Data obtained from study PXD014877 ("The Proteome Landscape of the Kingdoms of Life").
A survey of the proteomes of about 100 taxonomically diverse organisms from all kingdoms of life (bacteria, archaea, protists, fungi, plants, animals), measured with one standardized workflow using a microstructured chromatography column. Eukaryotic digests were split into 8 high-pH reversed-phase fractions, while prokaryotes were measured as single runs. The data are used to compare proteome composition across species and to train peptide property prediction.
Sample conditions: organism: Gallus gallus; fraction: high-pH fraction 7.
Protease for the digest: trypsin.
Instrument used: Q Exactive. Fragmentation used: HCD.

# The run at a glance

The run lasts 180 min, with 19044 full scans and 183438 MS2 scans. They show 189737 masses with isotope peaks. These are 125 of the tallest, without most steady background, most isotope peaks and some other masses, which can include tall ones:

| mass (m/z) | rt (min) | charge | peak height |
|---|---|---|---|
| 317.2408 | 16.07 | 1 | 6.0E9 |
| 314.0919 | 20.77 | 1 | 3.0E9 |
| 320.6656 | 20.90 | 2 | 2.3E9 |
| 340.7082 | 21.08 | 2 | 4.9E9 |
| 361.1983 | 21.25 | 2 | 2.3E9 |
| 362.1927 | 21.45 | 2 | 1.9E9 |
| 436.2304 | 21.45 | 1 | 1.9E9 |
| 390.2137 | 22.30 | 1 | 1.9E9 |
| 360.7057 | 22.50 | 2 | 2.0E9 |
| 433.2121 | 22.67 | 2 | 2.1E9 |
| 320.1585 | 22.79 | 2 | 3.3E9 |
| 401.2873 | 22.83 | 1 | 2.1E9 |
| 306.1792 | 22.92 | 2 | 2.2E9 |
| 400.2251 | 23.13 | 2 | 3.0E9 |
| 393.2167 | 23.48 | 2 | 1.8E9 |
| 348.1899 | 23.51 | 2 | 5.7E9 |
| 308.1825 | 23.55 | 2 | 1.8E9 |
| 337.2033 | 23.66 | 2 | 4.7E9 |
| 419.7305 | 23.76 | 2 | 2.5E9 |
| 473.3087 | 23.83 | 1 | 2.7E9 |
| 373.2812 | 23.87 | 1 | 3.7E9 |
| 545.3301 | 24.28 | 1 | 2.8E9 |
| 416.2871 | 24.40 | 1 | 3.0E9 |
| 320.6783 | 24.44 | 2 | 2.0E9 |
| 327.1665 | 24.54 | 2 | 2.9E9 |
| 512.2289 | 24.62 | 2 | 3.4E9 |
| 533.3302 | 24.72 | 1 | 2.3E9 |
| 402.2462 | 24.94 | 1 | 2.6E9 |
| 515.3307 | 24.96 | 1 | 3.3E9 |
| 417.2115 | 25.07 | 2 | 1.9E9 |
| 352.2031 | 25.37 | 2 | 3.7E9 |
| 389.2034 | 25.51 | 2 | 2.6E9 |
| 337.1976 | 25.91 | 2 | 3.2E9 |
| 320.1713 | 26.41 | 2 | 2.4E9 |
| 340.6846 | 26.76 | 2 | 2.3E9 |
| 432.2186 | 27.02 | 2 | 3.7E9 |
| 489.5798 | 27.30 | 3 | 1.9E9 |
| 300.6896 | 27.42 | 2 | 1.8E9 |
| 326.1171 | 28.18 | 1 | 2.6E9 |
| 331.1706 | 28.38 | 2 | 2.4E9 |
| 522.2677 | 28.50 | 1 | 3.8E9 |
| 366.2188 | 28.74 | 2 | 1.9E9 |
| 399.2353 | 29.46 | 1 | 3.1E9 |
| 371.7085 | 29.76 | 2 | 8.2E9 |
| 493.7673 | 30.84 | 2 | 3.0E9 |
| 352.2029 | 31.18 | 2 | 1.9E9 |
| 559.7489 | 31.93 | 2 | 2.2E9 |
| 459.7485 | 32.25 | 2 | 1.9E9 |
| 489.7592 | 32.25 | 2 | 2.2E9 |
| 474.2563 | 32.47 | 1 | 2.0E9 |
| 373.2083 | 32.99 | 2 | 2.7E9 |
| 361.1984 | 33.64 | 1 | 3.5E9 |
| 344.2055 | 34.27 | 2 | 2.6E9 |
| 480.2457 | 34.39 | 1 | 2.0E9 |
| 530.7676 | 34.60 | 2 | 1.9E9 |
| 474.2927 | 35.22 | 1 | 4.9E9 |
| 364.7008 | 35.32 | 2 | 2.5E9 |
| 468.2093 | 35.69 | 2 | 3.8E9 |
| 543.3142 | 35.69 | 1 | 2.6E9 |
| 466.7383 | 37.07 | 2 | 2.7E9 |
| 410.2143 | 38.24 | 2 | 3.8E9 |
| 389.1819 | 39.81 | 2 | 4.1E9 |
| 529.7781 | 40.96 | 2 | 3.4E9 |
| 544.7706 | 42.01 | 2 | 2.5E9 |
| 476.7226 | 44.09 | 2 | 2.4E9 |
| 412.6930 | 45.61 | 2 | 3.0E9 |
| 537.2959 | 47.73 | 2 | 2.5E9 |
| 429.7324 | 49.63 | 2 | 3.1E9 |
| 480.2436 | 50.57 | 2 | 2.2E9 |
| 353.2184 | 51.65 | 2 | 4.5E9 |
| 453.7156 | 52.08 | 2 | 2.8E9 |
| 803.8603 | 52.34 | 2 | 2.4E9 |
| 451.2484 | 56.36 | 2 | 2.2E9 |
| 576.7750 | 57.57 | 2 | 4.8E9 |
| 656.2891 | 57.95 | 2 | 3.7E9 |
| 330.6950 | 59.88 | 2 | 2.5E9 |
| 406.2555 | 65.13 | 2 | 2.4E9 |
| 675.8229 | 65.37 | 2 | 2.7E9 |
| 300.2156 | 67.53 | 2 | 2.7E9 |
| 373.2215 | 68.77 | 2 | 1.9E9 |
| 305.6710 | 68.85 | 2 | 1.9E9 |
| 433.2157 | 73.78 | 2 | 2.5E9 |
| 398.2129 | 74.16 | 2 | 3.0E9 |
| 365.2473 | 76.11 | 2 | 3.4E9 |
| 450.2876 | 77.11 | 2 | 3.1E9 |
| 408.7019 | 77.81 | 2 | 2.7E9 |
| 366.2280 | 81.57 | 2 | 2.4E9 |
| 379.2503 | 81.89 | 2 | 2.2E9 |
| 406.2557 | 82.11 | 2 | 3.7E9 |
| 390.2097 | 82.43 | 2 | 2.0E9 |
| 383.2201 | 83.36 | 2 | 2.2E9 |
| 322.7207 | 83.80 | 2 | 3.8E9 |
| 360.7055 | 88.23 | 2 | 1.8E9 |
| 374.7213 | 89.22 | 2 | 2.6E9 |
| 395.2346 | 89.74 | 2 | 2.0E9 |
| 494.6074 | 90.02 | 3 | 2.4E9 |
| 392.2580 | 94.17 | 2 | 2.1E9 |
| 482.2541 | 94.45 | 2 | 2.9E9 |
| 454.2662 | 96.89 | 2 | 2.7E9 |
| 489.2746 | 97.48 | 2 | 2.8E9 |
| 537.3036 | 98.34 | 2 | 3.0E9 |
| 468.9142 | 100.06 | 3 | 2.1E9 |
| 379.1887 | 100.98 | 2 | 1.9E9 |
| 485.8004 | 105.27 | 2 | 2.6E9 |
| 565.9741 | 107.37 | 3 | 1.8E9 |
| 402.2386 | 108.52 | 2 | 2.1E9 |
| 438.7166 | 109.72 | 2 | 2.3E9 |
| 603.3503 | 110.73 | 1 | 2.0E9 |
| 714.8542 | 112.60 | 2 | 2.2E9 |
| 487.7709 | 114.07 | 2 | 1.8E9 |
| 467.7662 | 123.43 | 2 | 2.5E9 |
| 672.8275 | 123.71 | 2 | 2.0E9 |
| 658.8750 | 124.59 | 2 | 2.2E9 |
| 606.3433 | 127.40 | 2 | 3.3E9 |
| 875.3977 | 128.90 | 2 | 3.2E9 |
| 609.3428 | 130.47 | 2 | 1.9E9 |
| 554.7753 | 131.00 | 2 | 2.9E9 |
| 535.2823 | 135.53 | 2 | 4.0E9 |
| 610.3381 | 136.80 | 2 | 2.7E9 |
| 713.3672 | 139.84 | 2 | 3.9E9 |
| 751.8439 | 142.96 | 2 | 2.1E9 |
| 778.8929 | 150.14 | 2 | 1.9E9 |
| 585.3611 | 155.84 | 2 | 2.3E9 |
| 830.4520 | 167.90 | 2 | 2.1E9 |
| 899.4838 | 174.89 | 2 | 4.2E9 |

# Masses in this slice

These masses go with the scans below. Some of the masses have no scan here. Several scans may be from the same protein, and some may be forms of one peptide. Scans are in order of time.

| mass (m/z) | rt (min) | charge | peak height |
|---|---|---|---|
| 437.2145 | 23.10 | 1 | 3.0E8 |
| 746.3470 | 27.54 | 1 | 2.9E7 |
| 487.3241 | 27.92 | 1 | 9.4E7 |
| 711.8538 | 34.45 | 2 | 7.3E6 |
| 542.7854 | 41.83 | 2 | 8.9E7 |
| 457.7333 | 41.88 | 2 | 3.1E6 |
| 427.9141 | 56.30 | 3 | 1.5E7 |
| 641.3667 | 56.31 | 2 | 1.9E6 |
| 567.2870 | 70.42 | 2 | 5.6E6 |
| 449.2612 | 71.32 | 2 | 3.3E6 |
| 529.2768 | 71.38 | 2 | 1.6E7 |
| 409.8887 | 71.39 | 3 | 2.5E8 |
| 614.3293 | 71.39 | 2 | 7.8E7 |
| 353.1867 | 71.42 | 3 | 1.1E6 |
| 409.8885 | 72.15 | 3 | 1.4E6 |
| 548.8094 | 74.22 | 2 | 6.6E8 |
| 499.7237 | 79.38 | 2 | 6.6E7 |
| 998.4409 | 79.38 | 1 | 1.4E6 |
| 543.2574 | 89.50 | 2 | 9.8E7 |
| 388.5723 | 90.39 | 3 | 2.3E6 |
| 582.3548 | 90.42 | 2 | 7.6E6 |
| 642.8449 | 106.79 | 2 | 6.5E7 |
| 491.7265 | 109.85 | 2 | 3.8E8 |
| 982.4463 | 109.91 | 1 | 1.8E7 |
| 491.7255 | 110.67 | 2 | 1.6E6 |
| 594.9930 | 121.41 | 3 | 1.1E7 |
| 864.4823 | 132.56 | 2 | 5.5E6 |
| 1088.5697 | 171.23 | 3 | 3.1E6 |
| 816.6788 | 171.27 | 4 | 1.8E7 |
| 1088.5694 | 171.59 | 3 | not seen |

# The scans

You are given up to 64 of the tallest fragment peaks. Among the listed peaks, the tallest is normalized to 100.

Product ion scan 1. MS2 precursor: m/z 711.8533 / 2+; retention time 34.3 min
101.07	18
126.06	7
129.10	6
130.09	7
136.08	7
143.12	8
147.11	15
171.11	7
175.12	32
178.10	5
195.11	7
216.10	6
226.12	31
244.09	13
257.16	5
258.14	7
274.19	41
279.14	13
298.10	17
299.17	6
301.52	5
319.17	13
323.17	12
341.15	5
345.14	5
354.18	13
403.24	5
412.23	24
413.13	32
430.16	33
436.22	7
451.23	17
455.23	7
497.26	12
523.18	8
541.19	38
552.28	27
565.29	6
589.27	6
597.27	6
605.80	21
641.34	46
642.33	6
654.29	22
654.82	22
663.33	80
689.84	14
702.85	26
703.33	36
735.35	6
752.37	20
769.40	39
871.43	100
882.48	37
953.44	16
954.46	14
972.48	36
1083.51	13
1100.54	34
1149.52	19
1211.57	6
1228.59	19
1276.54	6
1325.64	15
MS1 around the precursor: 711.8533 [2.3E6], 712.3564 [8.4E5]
What each peak is:
175.12 y1
274.19 y2
403.24 y3
871.43 y7
436.22 y7(2+)
972.48 y8
1100.54 y9
1228.59 y10
1325.64 y11
663.33 y11(2+)
195.11 b2
323.17 b3
451.23 b4
552.28 b5
1149.52 b10
257.16 y2-NH3
954.46 y8-H2O
1083.51 y9-NH3
1211.57 y10-NH3
605.80 y10-H2O(2+)
654.82 y11-NH3(2+)
702.85 precursor-H2O(2+)
216.10 internal NE-CO
226.12 internal PQ
244.09 internal NE
354.18 internal PQQ
455.23 internal PQQT
101.07 imm Q
Call: PPQQTPQNEEVR (99%)
Protein: Mitochondrial fission factor (MFF, A0A8V1A663)

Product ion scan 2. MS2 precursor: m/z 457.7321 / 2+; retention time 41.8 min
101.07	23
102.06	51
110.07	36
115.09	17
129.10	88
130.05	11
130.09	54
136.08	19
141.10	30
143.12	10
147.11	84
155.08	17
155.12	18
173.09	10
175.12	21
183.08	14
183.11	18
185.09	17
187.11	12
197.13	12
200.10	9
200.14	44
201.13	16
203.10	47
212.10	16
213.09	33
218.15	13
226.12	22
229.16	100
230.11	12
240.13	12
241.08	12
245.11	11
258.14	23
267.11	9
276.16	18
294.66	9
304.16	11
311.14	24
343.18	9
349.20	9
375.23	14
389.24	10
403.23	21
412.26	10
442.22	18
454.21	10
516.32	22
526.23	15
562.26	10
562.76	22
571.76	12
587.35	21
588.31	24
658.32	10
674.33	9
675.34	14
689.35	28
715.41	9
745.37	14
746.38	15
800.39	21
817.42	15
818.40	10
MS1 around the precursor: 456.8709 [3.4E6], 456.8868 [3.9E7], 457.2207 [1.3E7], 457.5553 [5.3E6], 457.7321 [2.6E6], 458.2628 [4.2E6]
What each peak is:
147.11 y1
276.16 y2
389.24 y3
689.35 y6
226.12 b2
526.23 b5
129.10 y1-H2O
130.09 y1-NH3
258.14 y2-H2O
800.39 y7-NH3
101.07 imm Q
102.06 imm E
Call: PQNADLEK (99%)
Protein: Mitochondrial fission factor (MFF, A0A8V1A663)

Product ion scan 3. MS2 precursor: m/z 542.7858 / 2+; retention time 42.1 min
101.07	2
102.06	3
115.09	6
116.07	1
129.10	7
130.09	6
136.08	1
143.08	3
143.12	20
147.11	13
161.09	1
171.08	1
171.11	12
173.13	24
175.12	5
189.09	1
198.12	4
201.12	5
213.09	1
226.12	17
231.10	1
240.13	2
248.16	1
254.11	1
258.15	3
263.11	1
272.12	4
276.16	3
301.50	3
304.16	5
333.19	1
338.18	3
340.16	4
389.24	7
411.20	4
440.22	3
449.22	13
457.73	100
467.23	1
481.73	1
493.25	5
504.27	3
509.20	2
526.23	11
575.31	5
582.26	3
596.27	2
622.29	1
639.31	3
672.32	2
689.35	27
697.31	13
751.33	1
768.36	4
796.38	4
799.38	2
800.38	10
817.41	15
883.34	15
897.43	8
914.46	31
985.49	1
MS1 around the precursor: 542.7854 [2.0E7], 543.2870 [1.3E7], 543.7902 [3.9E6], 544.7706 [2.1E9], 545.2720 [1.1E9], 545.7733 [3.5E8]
Against scan 2, this peptide measures about 170.11 Da heavier. Shared peaks include scan 2's y1, y2, y3 and y6.
What each peak is:
147.11 y1
276.16 y2
389.24 y3
504.27 y4
575.31 y5
689.35 y6
817.41 y7
914.46 y8
457.73 y8(2+)
985.49 y9
493.25 y9(2+)
171.11 b2
129.10 y1-H2O
130.09 y1-NH3
258.15 y2-H2O
672.32 y6-NH3
800.38 y7-NH3
897.43 y8-NH3
449.22 y8-NH3(2+)
143.12 a2
198.12 internal PQ-CO
226.12 internal PQ
340.16 internal PQN
411.20 internal APQN
526.23 internal PQNAD
639.31 internal PQNADL
101.07 imm Q
102.06 imm E
Call: VAPQNADLEK (99%)
Protein: Mitochondrial fission factor (MFF, A0A8V1A663)

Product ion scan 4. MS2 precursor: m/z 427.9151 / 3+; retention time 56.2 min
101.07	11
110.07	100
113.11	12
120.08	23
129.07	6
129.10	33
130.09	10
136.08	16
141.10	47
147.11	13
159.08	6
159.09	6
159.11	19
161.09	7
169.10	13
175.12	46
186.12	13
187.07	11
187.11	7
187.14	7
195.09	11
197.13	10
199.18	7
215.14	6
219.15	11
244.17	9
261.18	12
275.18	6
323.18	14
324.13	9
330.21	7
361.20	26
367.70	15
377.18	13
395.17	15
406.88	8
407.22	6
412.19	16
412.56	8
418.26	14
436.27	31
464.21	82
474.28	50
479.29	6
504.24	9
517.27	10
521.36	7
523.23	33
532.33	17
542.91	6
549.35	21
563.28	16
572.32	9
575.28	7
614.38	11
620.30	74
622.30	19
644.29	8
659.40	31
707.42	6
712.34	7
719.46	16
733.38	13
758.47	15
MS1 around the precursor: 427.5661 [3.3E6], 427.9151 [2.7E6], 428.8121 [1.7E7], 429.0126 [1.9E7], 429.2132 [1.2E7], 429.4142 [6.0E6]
What each peak is:
175.12 y1
377.18 y3
464.21 y4
563.28 y5
620.30 y6
733.38 y7
323.18 b2
436.27 b3
549.35 b4
275.18 b4(2+)
719.46 b6
418.26 b3-H2O
532.33 b4-NH3
521.36 a4
159.11 internal VS-CO
169.10 internal VS-H2O
187.11 internal VS
110.07 imm H
Call: K[Carbamidomethyl]HLLIGVSSDR (65%) or [Carbamidomethyl]-KHLLIGVSSDR (10%) or KH[Carbamidomethyl]LLIGVSSDR (10%)
Protein: ATP synthase subunit gamma (ATP5C1, A0A8V0XSQ1)

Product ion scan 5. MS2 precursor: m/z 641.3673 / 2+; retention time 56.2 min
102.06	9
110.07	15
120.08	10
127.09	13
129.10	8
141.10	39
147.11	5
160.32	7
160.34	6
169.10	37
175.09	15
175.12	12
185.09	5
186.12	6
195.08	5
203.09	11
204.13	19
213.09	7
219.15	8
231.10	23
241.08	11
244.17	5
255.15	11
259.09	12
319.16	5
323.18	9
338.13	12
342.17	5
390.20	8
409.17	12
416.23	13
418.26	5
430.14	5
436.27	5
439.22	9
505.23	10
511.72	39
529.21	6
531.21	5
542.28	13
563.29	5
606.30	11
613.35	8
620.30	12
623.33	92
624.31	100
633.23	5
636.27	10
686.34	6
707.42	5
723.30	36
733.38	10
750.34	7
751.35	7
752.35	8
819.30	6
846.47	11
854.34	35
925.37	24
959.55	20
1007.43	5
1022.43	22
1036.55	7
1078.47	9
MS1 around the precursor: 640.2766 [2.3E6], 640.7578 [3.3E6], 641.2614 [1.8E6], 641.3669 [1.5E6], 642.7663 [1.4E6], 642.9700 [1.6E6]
What each peak is:
175.12 y1
620.30 y6
733.38 y7
846.47 y8
959.55 y9
323.18 b2
436.27 b3
418.26 b3-H2O
110.07 imm H
Call: K[Carbamidomethyl]HLLIGVSSDR (30%) or KH[Carbamidomethyl]LLIGVSSDR (5%)
Protein: ATP synthase subunit gamma (ATP5C1, A0A8V0XSQ1), if the peptide is right

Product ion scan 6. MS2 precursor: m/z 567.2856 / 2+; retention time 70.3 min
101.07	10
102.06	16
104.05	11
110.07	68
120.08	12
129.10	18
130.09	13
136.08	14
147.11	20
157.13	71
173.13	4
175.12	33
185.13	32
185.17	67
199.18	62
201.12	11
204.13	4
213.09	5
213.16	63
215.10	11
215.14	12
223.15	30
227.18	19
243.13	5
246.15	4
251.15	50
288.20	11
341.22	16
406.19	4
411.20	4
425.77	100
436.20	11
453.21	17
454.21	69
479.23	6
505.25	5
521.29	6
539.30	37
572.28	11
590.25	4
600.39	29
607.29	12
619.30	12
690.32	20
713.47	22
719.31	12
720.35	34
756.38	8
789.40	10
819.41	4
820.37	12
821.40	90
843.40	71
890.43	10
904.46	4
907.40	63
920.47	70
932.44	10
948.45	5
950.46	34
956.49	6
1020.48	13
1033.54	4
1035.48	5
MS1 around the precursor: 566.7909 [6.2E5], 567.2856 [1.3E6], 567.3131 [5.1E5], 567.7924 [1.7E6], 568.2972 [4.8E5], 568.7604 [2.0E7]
What each peak is:
175.12 y1
246.15 y2
572.28 y4
719.31 y5
820.37 y6
907.40 y7
1020.48 y8
227.18 b2
843.40 y7-CH4SO
956.49 y8-CH4SO
199.18 a2
104.05 imm M
136.08 imm Y
Call: ILSTM[Oxidation]YYAR (99%)
Protein: tRNA (adenine(58)-N(1))-methyltransferase non-catalytic subunit TRM6 (TRMT6, A0A8V0Z2L3)

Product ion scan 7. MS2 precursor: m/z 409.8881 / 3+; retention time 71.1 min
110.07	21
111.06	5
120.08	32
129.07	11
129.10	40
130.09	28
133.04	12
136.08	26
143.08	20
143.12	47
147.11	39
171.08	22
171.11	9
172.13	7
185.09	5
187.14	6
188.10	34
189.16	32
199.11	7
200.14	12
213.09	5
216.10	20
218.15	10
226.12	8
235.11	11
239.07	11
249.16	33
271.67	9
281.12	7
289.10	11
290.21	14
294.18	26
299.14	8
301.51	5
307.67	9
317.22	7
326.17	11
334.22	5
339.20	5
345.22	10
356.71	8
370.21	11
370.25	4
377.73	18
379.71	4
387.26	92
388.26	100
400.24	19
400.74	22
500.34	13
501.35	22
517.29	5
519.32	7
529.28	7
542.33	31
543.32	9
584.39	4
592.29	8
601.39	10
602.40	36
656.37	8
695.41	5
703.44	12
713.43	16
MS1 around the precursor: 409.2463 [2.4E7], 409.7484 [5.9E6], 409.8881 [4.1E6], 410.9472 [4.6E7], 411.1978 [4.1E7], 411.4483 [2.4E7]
What each peak is:
147.11 y1
218.15 y2
519.32 y5
656.37 y6
529.28 y10(2+)
171.11 b2
129.10 y1-H2O
130.09 y1-NH3
200.14 y2-H2O
143.12 a2
110.07 imm H
133.04 imm C(cam)
Call: GLC[Carbamidomethyl]GAIHTSIAK (90%)
Protein: ATP synthase subunit gamma (ATP5C1, A0A8V0XSQ1)

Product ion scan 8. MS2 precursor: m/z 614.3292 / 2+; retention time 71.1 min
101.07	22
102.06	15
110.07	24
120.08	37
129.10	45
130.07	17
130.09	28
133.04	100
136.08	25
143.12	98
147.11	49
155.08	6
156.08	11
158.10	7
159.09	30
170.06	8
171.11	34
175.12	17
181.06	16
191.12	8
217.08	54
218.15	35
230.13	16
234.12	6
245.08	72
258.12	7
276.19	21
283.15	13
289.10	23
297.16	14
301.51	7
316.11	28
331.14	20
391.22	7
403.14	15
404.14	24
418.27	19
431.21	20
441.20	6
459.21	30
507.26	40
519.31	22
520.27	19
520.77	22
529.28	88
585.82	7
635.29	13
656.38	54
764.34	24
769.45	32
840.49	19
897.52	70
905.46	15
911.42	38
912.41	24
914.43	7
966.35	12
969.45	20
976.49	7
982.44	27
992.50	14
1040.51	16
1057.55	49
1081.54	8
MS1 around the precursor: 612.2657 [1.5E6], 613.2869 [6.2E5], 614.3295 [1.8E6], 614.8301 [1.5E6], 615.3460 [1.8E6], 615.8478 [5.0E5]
The same neutral mass as scan 7, at another charge and at about the same time. The peaks in common include that scan's b2, y1, y2, y5, y6 and y10(2+).
What each peak is:
147.11 y1
218.15 y2
418.27 y4
519.31 y5
656.38 y6
769.45 y7
840.49 y8
897.52 y9
1057.55 y10
529.28 y10(2+)
585.82 y11(2+)
171.11 b2
331.14 b3
459.21 b5
1081.54 b11
129.10 y1-H2O
130.09 y1-NH3
1040.51 y10-NH3
520.27 y10-H2O(2+)
520.77 y10-NH3(2+)
441.20 b5-H2O
992.50 b10-H2O
143.12 a2
431.21 a5
289.10 internal C[Carbamidomethyl]GA
110.07 imm H
133.04 imm C(cam)
Call: GLC[Carbamidomethyl]GAIHTSIAK (99%)
Protein: ATP synthase subunit gamma (ATP5C1, A0A8V0XSQ1)

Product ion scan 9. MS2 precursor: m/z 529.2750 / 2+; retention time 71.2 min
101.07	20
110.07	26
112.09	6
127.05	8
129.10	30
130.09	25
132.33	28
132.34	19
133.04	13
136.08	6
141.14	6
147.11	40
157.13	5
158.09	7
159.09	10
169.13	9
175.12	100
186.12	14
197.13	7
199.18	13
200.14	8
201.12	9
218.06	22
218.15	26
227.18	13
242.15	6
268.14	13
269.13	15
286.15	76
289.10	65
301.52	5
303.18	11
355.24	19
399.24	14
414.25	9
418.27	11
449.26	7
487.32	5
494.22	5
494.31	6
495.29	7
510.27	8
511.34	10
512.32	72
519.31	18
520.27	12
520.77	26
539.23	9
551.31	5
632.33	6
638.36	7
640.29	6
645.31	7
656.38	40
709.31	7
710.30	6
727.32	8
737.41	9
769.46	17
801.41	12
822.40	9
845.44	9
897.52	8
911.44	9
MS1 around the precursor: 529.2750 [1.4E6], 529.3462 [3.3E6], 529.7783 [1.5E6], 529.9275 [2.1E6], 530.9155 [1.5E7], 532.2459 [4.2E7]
Compared with scan 7, the neutral mass is about 170.11 Da lighter. The two peak together, so the shorter may have broken off the longer in the ion source. The peaks in common include scan 7's y1, y2, y5 and y6.
What each peak is:
147.11 y1
218.15 y2
418.27 y4
519.31 y5
656.38 y6
769.46 y7
897.52 y9
449.26 y9(2+)
218.06 b2
289.10 b3
539.23 b5
640.29 b6
727.32 b7
911.44 b9
129.10 y1-H2O
130.09 y1-NH3
200.14 y2-H2O
201.12 y2-NH3
638.36 y6-H2O
709.31 b7-H2O
822.40 b8-H2O
133.04 a1
520.27 precursor-H2O(2+)
520.77 precursor-NH3(2+)
242.15 internal GAI
110.07 imm H
Call: C[Carbamidomethyl]GAIHTSIAK (99%)
Protein: ATP synthase subunit gamma (ATP5C1, A0A8V0XSQ1)

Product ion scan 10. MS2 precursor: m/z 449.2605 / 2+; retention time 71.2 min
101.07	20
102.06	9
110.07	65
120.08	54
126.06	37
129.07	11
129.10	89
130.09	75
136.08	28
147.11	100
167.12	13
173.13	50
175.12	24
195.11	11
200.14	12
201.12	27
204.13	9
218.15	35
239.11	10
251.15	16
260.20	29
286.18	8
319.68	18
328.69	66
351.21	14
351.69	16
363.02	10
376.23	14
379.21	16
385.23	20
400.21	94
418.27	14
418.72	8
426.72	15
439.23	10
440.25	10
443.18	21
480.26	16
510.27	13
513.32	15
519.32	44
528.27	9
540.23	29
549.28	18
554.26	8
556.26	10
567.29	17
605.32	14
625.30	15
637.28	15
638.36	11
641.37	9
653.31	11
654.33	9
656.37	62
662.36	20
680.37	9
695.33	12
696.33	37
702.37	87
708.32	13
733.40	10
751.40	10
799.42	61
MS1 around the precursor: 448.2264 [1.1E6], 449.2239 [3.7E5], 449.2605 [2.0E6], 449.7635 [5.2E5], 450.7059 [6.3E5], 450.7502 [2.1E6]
Compared with scan 9, this peptide measures about 160.03 Da lighter. Shared peaks include scan 9's y1, y2, y4, y5 and y6. Moved by the same mass: scan 9's b3 to 129.07 (b2 here), b5 to 379.21 (b4 here), b6 to 480.26 (b5 here), b7 to 567.29 (b6 here), b9 to 751.40 (b8 here).
What each peak is:
147.11 y1
218.15 y2
418.27 y4
519.32 y5
656.37 y6
328.69 y6(2+)
385.23 y7(2+)
129.07 b2
379.21 b4
480.26 b5
567.29 b6
751.40 b8
129.10 y1-H2O
130.09 y1-NH3
200.14 y2-H2O
201.12 y2-NH3
638.36 y6-H2O
319.68 y6-H2O(2+)
376.23 y7-H2O(2+)
549.28 b6-H2O
662.36 b7-H2O
733.40 b8-H2O
101.07 a2
351.21 a4
440.25 precursor-H2O(2+)
239.11 internal HT
251.15 internal IH
439.23 internal IHTS
110.07 imm H
Call: GAIHTSIAK (99%)
Protein: ATP synthase subunit gamma (ATP5C1, A0A8V0XSQ1)

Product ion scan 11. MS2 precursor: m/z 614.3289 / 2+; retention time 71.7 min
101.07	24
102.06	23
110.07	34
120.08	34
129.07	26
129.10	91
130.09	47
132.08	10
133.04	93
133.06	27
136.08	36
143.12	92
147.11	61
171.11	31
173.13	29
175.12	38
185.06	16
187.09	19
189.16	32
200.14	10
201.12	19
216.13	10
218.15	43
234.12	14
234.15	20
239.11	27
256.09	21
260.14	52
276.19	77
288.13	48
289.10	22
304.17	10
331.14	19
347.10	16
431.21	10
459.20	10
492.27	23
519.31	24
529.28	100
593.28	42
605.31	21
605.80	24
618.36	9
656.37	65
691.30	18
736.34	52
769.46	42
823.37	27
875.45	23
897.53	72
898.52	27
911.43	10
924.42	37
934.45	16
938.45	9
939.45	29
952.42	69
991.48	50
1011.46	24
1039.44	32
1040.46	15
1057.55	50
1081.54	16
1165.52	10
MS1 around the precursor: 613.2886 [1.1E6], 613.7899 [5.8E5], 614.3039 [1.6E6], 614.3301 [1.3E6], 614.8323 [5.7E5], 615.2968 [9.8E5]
The same precursor as scan 8. Recurring here: that scan's y1, y2, y5, y6, y7, y9, y10 and y10(2+).
What each peak is:
147.11 y1
218.15 y2
519.31 y5
656.37 y6
769.46 y7
897.53 y9
1057.55 y10
529.28 y10(2+)
171.11 b2
331.14 b3
459.20 b5
1081.54 b11
129.10 y1-H2O
130.09 y1-NH3
200.14 y2-H2O
201.12 y2-NH3
143.12 a2
431.21 a5
289.10 internal C[Carbamidomethyl]GA
110.07 imm H
133.04 imm C(cam)
Call: GLC[Carbamidomethyl]GAIHTSIAK (99%)
Protein: ATP synthase subunit gamma (ATP5C1, A0A8V0XSQ1)

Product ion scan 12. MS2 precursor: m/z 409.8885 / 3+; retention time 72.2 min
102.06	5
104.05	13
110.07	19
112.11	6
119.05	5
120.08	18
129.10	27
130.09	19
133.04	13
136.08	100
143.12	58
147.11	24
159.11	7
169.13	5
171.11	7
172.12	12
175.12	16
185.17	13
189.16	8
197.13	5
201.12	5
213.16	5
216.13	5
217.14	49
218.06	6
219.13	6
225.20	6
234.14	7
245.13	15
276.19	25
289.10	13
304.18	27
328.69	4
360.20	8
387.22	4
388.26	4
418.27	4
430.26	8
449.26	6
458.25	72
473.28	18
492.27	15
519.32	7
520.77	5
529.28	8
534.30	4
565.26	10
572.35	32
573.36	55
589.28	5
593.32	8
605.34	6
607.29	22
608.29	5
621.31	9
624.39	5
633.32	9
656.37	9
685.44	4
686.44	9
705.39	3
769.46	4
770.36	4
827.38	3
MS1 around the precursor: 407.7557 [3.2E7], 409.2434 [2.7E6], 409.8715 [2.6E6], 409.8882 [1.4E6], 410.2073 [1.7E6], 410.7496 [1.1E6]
Same neutral mass as scan 8, at another charge. Recurring here: that scan's b2, y1, y4, y5, y6, y7 and y10(2+).
What each peak is:
147.11 y1
418.27 y4
519.32 y5
656.37 y6
328.69 y6(2+)
769.46 y7
449.26 y9(2+)
529.28 y10(2+)
171.11 b2
129.10 y1-H2O
130.09 y1-NH3
201.12 y2-NH3
520.77 y10-NH3(2+)
143.12 a2
110.07 imm H
133.04 imm C(cam)
Call: GLC[Carbamidomethyl]GAIHTSIAK (99%)
Protein: ATP synthase subunit gamma (ATP5C1, A0A8V0XSQ1)

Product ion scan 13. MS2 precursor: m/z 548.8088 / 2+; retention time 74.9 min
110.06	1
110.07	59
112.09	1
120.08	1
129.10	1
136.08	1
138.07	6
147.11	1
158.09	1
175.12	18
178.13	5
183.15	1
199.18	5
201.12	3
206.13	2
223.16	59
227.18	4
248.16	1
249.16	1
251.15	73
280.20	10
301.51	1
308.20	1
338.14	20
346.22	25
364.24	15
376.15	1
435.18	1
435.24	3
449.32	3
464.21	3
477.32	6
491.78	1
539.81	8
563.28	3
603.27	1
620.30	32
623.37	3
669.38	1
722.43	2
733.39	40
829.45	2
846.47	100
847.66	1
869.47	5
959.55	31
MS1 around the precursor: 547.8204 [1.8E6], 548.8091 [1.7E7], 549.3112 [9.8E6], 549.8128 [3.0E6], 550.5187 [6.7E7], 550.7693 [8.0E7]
What each peak is:
175.12 y1
464.21 y4
563.28 y5
620.30 y6
733.39 y7
846.47 y8
959.55 y9
251.15 b2
364.24 b3
477.32 b4
158.09 y1-NH3
603.27 y6-NH3
346.22 b3-H2O
223.16 a2
449.32 a4
539.81 precursor-H2O(2+)
199.18 internal LL-CO
227.18 internal LL
110.07 imm H
112.09 imm R-NH3
Call: HLLIGVSSDR (65%) or HLIIGVSSDR (30%)
Protein: ATP synthase subunit gamma (ATP5C1, A0A8V0XSQ1)

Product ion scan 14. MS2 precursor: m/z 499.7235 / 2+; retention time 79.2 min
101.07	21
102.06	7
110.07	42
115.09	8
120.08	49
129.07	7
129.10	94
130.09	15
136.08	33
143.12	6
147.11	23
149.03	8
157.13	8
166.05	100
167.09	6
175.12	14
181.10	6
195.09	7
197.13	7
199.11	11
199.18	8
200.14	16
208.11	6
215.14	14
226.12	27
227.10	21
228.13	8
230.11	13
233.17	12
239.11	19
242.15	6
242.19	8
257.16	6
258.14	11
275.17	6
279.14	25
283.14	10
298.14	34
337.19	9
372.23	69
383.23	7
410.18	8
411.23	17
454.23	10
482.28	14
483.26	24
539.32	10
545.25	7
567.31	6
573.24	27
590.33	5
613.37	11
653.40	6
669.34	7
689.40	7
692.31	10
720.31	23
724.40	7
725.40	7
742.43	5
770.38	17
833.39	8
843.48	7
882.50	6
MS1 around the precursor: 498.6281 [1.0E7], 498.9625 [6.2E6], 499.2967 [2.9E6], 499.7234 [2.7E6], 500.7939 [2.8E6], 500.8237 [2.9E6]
What each peak is:
166.05 y1
279.14 y2
239.11 b2
410.18 b4
573.24 b5
720.31 b6
833.39 b7
102.06 y1-CH4SO
215.14 y2-CH4SO
545.25 a5
110.07 imm H
120.08 imm F
136.08 imm Y
Call: THGNYFLM[Oxidation] (99%)
Protein: ATP synthase subunit gamma (ATP5C1, A0A8V0XSQ1)

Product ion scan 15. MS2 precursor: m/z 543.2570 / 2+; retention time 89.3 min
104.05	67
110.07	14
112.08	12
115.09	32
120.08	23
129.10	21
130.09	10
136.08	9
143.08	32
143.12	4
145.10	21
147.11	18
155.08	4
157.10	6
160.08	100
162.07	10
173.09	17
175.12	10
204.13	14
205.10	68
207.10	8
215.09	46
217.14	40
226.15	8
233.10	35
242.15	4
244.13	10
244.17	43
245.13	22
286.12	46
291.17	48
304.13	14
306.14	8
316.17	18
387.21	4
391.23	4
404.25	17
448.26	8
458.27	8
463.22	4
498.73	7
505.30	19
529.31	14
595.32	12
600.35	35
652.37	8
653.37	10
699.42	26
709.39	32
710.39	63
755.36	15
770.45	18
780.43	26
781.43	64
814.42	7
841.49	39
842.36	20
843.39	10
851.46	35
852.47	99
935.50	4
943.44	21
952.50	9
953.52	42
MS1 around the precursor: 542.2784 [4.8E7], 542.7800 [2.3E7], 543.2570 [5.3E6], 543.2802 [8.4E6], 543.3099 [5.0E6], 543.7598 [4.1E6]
What each peak is:
147.11 y1
244.17 y2
391.23 y3
448.26 y4
595.32 y5
755.36 y6
943.44 y8
143.08 b2
244.13 b3
842.36 b8
129.10 y1-H2O
130.09 y1-NH3
226.15 y2-H2O
463.22 y8-H2O(2+)
498.73 y9-H2O(2+)
115.09 a2
120.08 imm F
Call: AATSC[Carbamidomethyl]FGFPK (99%)
Protein: tRNA (adenine(58)-N(1))-methyltransferase non-catalytic subunit TRM6 (TRMT6, A0A8V0Z2L3)

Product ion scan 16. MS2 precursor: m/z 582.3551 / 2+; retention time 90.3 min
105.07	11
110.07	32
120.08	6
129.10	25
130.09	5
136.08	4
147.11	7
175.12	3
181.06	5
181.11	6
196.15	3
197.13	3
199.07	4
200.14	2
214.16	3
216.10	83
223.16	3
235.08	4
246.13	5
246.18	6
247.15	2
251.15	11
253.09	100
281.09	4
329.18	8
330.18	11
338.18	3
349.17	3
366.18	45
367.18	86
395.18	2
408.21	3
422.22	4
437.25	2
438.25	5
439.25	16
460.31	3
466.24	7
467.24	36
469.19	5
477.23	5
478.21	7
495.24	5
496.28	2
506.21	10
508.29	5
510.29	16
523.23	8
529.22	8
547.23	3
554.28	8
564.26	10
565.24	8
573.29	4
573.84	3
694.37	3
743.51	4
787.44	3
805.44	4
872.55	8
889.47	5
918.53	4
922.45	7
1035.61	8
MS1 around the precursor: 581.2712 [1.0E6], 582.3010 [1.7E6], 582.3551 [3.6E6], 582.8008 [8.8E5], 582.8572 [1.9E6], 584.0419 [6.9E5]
What each peak is:
147.11 y1
246.18 y2
460.31 y4
743.51 y7
872.55 y8
1035.61 y9
805.44 b7
918.53 b8
129.10 y1-H2O
130.09 y1-NH3
787.44 b7-H2O
573.84 precursor-NH3(2+)
136.08 imm Y
Call: KYEAVITIVK (90%)
Protein: tRNA (adenine(58)-N(1))-methyltransferase non-catalytic subunit TRM6 (TRMT6, A0A8V0Z2L3)

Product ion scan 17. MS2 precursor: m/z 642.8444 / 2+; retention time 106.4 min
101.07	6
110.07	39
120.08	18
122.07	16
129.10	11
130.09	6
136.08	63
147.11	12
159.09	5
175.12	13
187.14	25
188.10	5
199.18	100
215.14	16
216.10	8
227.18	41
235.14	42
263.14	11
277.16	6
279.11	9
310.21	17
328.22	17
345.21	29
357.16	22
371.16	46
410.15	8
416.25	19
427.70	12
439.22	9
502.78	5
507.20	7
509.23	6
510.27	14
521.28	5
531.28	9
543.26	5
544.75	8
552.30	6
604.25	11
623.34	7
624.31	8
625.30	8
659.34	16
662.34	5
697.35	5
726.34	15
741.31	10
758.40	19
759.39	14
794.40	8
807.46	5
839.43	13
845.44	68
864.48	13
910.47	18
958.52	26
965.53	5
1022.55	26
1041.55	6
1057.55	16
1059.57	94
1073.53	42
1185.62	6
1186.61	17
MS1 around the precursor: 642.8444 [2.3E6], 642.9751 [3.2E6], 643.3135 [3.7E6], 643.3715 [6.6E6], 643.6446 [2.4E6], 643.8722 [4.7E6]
What each peak is:
147.11 y1
439.22 y3
552.30 y4
623.34 y5
807.46 y7
864.48 y8
965.53 y9
1022.55 y10
1185.62 y11
263.14 b2
129.10 y1-H2O
130.09 y1-NH3
502.78 y10-H2O(2+)
235.14 a2
136.08 imm Y
Call: VYGTGALALYEK (99%)
Protein: ATP synthase subunit gamma (ATP5C1, A0A8V0XSQ1)
Further peaks fit a co-eluting peptide: LITLSVQDAPTK (2+), giving b2 227.18, b3 328.22, y3 345.21, y4 416.25, y5 531.28, y6 659.34, y7 758.40, y8 845.44, y9 958.52, y10 1059.57

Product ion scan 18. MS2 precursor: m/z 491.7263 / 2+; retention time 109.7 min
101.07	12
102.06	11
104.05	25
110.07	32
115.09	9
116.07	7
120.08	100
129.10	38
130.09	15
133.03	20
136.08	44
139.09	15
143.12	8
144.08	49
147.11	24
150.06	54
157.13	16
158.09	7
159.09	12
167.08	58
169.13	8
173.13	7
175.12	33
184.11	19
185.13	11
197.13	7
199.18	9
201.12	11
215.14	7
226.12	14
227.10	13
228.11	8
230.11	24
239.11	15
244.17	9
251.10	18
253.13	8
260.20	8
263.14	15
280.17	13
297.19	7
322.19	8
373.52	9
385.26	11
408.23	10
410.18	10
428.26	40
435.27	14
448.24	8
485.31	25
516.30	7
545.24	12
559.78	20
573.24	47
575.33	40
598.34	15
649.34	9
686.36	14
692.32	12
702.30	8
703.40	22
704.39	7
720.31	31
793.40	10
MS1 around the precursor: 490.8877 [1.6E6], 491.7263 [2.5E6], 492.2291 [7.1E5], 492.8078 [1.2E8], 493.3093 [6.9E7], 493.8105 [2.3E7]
Against scan 14, the neutral mass is about 15.99 Da lighter. Recurring here: scan 14's b2, b4, b5 and b6. Shifted by that mass: scan 14's y1 to 150.06, y2 to 263.14.
What each peak is:
150.06 y1
263.14 y2
239.11 b2
410.18 b4
573.24 b5
720.31 b6
702.30 b6-H2O
545.24 a5
692.32 a6
104.05 imm M
110.07 imm H
120.08 imm F
136.08 imm Y
Call: THGNYFLM (98%)
Protein: ATP synthase subunit gamma (ATP5C1, A0A8V0XSQ1)

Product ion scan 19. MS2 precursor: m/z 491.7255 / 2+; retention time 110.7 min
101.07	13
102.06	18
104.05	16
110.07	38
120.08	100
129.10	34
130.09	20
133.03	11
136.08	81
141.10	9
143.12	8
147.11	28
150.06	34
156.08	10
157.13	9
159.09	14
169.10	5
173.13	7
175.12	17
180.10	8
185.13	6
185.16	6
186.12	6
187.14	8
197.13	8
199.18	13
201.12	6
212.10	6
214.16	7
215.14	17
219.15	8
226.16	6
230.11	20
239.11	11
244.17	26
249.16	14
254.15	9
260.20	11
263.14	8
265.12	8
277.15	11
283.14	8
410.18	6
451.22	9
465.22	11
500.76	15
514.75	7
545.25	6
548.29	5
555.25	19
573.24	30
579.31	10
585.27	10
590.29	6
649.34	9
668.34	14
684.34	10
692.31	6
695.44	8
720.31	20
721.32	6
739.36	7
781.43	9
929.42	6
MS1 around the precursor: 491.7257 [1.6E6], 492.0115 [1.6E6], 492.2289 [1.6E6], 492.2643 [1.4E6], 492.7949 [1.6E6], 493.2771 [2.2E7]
The same precursor as scan 18. Shared peaks include that scan's b2, b4, b5, b6, y1 and y2.
What each peak is:
150.06 y1
263.14 y2
239.11 b2
410.18 b4
573.24 b5
720.31 b6
545.25 a5
692.31 a6
104.05 imm M
110.07 imm H
120.08 imm F
136.08 imm Y
Call: THGNYFLM (75%)
Protein: ATP synthase subunit gamma (ATP5C1, A0A8V0XSQ1), if the peptide is right

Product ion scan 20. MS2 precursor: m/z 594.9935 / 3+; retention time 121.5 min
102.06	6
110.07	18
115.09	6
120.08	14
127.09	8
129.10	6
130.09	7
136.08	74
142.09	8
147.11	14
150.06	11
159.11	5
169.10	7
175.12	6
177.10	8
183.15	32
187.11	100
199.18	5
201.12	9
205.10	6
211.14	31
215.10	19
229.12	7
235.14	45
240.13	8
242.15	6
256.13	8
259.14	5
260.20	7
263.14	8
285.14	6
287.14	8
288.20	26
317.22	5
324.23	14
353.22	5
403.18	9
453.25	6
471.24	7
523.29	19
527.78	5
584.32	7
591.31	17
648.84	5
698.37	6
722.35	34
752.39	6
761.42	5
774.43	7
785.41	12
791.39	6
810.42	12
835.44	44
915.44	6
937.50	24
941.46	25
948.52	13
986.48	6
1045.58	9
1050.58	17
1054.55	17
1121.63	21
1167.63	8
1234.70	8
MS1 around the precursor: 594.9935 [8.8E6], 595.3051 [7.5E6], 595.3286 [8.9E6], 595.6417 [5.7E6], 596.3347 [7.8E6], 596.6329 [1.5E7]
Against scan 17, this peptide measures about 498.28 Da heavier. Shared peaks include that scan's b2 and y1. Shifted by that mass: that scan's y3 to 937.50 (y7 here), y4 to 1050.58 (y8 here), y5 to 1121.63 (y9 here).
What each peak is:
147.11 y1
260.20 y2
774.43 y6
937.50 y7
1050.58 y8
1121.63 y9
1234.70 y10
263.14 b2
129.10 y1-H2O
130.09 y1-NH3
810.42 b15-NH3(2+)
235.14 a2
242.15 internal GAL
287.14 internal GTGA
591.31 internal LYEK[Carbamidomethyl]
102.06 imm E
136.08 imm Y
Call: VYGTGALALYEK[Carbamidomethyl]AEIK (60%) or VYGTGALALYE[Carbamidomethyl]KAEIK (5%) or VYGTGALALYEKAE[Carbamidomethyl]IK (5%)
Protein: ATP synthase subunit gamma (ATP5C1, A0A8V0XSQ1), if the peptide is right

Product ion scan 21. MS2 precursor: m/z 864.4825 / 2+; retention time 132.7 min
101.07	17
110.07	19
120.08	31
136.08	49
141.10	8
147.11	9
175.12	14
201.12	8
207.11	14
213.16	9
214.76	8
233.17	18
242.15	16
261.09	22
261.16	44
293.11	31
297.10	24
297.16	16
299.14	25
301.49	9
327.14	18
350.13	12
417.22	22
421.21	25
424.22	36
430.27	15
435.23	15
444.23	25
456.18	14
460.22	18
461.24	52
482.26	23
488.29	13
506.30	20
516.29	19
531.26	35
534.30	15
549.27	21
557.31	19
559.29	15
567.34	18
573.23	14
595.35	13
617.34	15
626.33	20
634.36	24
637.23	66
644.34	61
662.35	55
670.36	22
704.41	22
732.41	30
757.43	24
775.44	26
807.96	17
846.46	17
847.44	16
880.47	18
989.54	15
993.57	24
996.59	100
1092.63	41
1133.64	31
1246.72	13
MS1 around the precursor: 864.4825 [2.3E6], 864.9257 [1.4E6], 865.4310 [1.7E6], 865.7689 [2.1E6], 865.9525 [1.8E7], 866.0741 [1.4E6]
What each peak is:
147.11 y1
880.47 y7
993.57 y8
732.41 y14(2+)
421.21 b4
549.27 b6
662.35 b7
846.46 b9
460.22 b5-H2O
531.26 b6-H2O
644.34 b7-H2O
634.36 a7
242.15 internal GAL
136.08 imm Y
Call: VYGTGALALYEKAEIK isolated at M+2 (35%)
Protein: ATP synthase subunit gamma (ATP5C1, A0A8V0XSQ1), if the peptide is right

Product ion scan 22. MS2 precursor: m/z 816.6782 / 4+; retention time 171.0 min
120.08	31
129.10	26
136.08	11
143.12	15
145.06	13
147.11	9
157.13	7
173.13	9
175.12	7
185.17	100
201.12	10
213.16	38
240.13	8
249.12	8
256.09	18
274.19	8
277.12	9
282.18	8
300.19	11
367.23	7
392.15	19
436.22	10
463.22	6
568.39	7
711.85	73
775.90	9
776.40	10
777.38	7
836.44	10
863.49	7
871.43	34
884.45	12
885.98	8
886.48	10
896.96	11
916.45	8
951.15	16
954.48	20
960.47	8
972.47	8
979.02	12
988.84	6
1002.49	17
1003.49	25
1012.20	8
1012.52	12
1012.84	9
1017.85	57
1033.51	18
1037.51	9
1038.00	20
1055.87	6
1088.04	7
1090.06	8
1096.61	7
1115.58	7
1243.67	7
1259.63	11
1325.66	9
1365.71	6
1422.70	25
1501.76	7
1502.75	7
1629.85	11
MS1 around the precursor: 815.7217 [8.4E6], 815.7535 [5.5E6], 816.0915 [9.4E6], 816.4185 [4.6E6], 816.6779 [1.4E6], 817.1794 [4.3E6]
Relative to scan 1, this peptide measures about 1840.99 Da heavier. Recurring here: that scan's y1, y2, y7, y7(2+), y8 and y11.
What each peak is:
175.12 y1
274.19 y2
871.43 y7
436.22 y7(2+)
972.47 y8
1325.66 y11
1422.70 y12
711.85 y12(2+)
775.90 y13(2+)
896.96 y15(2+)
954.48 y16(2+)
951.15 y24(3+)
988.84 y25(3+)
1017.85 y26(3+)
213.16 b2
300.19 b3
1096.61 b10
1243.67 b11
282.18 b3-H2O
185.17 a2
173.13 internal IS-CO
201.12 internal IS
120.08 imm F
776.40 y13(2+) M+1
Call: VISLSDRPLDFLDLEKPPQQTPQNEEVR (99%)
Protein: Mitochondrial fission factor (MFF, A0A8V1A663)

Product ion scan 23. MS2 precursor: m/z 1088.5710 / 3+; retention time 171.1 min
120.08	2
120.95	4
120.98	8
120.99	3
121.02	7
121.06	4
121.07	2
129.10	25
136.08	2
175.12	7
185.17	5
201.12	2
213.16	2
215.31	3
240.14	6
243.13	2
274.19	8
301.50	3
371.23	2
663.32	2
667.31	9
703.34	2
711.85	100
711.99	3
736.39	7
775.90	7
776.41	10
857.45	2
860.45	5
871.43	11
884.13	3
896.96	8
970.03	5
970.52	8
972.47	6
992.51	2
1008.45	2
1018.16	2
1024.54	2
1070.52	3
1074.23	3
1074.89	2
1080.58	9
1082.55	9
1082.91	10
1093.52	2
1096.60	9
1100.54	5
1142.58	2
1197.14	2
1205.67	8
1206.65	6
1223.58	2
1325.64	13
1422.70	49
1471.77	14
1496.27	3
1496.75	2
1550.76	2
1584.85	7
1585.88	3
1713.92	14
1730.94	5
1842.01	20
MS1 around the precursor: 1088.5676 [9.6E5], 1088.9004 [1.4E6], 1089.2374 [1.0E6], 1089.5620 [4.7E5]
Same neutral mass as scan 22, at another charge and at about the same time. Shared peaks include that scan's y2, y7, y8, y11, y12, y12(2+), y13(2+) and y15(2+).
What each peak is:
175.12 y1
274.19 y2
871.43 y7
972.47 y8
1100.54 y9
1325.64 y11
663.32 y11(2+)
1422.70 y12
711.85 y12(2+)
1550.76 y13
775.90 y13(2+)
896.96 y15(2+)
213.16 b2
1096.60 b10
1471.77 b13
736.39 b13(2+)
1584.85 b14
1713.92 b15
857.45 b15(2+)
1842.01 b16
970.03 b17(2+)
1197.14 b21(2+)
703.34 y12-NH3(2+)
185.17 a2
1082.55 precursor-H2O(3+)
1082.91 precursor-NH3(3+)
201.12 internal IS
243.13 internal LE
371.23 internal LEK
120.08 imm F
970.52 b17(2+) M+1
Call: VISLSDRPLDFLDLEKPPQQTPQNEEVR (90%)
Protein: Mitochondrial fission factor (MFF, A0A8V1A663)

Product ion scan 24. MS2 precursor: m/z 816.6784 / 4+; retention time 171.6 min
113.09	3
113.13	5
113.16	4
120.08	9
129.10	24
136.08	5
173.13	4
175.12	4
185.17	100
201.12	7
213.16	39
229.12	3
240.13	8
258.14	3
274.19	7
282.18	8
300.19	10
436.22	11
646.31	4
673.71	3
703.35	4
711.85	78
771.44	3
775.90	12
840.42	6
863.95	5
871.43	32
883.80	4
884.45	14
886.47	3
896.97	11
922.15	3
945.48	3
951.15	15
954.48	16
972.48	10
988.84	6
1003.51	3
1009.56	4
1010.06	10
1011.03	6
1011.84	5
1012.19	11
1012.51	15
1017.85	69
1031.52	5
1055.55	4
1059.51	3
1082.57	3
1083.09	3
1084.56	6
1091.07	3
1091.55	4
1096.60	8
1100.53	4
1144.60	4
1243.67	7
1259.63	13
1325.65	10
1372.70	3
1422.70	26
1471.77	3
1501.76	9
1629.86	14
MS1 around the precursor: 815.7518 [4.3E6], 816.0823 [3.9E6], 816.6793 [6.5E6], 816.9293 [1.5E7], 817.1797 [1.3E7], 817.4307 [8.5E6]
Same precursor as scan 22. The peaks in common include scan 22's y12, y12(2+), y13(2+), y15(2+), y16(2+), y24(3+), y25(3+) and y26(3+).
What each peak is:
175.12 y1
274.19 y2
646.31 y5
871.43 y7
436.22 y7(2+)
972.48 y8
1100.53 y9
1325.65 y11
1422.70 y12
711.85 y12(2+)
775.90 y13(2+)
840.42 y14(2+)
896.97 y15(2+)
954.48 y16(2+)
1084.56 y18(2+)
883.80 y22(3+)
951.15 y24(3+)
988.84 y25(3+)
1017.85 y26(3+)
1055.55 y27(3+)
213.16 b2
300.19 b3
771.44 b7
1096.60 b10
1243.67 b11
1471.77 b13
703.35 y12-NH3(2+)
945.48 y16-H2O(2+)
282.18 b3-H2O
1009.56 b18-H2O(2+)
185.17 a2
173.13 internal IS-CO
201.12 internal IS
229.12 internal LD
240.13 internal EK-H2O
258.14 internal EK
120.08 imm F
Call: VISLSDRPLDFLDLEKPPQQTPQNEEVR (99%)
Protein: Mitochondrial fission factor (MFF, A0A8V1A663)

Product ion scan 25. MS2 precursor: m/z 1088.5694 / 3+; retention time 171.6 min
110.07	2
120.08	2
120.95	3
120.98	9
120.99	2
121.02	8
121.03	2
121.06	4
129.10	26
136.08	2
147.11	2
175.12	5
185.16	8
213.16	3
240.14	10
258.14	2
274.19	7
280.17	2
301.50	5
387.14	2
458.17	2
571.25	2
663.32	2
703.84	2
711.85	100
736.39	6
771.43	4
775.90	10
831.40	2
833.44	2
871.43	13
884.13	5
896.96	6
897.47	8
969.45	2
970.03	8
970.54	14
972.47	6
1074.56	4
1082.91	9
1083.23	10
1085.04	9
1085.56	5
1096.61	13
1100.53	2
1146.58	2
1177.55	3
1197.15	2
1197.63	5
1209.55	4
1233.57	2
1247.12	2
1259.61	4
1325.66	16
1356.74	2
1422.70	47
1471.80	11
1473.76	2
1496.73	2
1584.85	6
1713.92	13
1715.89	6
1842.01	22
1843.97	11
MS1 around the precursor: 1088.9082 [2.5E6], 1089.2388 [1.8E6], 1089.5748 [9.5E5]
Same neutral mass as scan 24, in a different charge state and at about the same time. Shared peaks include scan 24's y7, y8, y9, y11, y12, y12(2+), y13(2+) and y15(2+).
What each peak is:
175.12 y1
274.19 y2
871.43 y7
972.47 y8
1100.53 y9
1325.66 y11
663.32 y11(2+)
1422.70 y12
711.85 y12(2+)
775.90 y13(2+)
896.96 y15(2+)
1247.12 y21(2+)
213.16 b2
771.43 b7
1096.61 b10
1356.74 b12
1471.80 b13
736.39 b13(2+)
1584.85 b14
1713.92 b15
1842.01 b16
970.03 b17(2+)
1197.15 b21(2+)
1473.76 y25-H2O(2+)
185.16 a2
1082.91 precursor-NH3(3+)
240.14 internal EK-H2O
258.14 internal EK
120.08 imm F
897.47 y15(2+) M+1
970.54 b17(2+) M+1
Call: VISLSDRPLDFLDLEKPPQQTPQNEEVR (99%)
Protein: Mitochondrial fission factor (MFF, A0A8V1A663)

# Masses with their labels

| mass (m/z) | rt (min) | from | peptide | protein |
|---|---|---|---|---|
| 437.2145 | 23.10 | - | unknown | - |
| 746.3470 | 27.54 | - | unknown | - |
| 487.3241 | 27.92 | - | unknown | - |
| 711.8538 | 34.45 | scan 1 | PPQQTPQNEEVR | MFF |
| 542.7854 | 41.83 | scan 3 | VAPQNADLEK | MFF |
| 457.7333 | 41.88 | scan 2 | PQNADLEK | MFF |
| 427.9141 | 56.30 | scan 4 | K[Carbamidomethyl]HLLIGVSSDR (site uncertain) | ATP5C1 |
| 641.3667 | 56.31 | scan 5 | K[Carbamidomethyl]HLLIGVSSDR (only a guess) | ATP5C1, if the peptide is right |
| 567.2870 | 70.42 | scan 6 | ILSTM[Oxidation]YYAR | TRMT6 |
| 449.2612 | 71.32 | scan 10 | GAIHTSIAK | ATP5C1 |
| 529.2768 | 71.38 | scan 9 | C[Carbamidomethyl]GAIHTSIAK | ATP5C1 |
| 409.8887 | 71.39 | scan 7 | GLC[Carbamidomethyl]GAIHTSIAK | ATP5C1 |
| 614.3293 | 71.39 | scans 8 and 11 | GLC[Carbamidomethyl]GAIHTSIAK | ATP5C1 |
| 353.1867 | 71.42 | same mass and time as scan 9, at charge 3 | C[Carbamidomethyl]GAIHTSIAK | ATP5C1 |
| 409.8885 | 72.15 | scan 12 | GLC[Carbamidomethyl]GAIHTSIAK | ATP5C1 |
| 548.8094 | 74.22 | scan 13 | HLLIGVSSDR (I or L uncertain) | ATP5C1 |
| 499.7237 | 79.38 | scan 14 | THGNYFLM[Oxidation] | ATP5C1 |
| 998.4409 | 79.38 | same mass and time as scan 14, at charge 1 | THGNYFLM[Oxidation] | ATP5C1 |
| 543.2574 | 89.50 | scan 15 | AATSC[Carbamidomethyl]FGFPK | TRMT6 |
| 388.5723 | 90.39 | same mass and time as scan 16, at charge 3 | KYEAVITIVK | TRMT6 |
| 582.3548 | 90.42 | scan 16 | KYEAVITIVK | TRMT6 |
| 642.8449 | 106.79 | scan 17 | VYGTGALALYEK | ATP5C1 |
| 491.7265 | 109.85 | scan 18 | THGNYFLM | ATP5C1 |
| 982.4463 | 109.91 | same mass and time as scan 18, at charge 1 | THGNYFLM | ATP5C1 |
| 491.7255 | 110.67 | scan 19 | THGNYFLM (uncertain) | ATP5C1, if the peptide is right |
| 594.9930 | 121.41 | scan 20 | VYGTGALALYEK[Carbamidomethyl]AEIK (uncertain) | ATP5C1, if the peptide is right |
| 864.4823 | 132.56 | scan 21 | VYGTGALALYEKAEIK isolated at M+2 (only a guess) | ATP5C1, if the peptide is right |
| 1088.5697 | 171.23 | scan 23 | VISLSDRPLDFLDLEKPPQQTPQNEEVR | MFF |
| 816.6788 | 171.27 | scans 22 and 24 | VISLSDRPLDFLDLEKPPQQTPQNEEVR | MFF |
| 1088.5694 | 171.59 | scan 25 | VISLSDRPLDFLDLEKPPQQTPQNEEVR | MFF |

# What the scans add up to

- Scans 1, 2, 3, 22, 23, 24 and 25: 4 peptides of Mitochondrial fission factor (MFF, A0A8V1A663). These scans cover residues 41-50 and 105-132 of its 330 residues.
- Scans 4, 7, 8, 9, 10, 11, 12, 13, 14, 17 and 18: 7 peptides of ATP synthase subunit gamma (ATP5C1, A0A8V0XSQ1). These scans cover residues 70-81, 92-114 and 146-153 of its 300 residues. Scans 5, 19, 20 and 21 may belong here too.
- Scans 6, 15 and 16: 3 peptides of tRNA (adenine(58)-N(1))-methyltransferase non-catalytic subunit TRM6 (TRMT6, A0A8V0Z2L3). These scans cover residues 144-153, 158-166 and 230-239 of its 484 residues.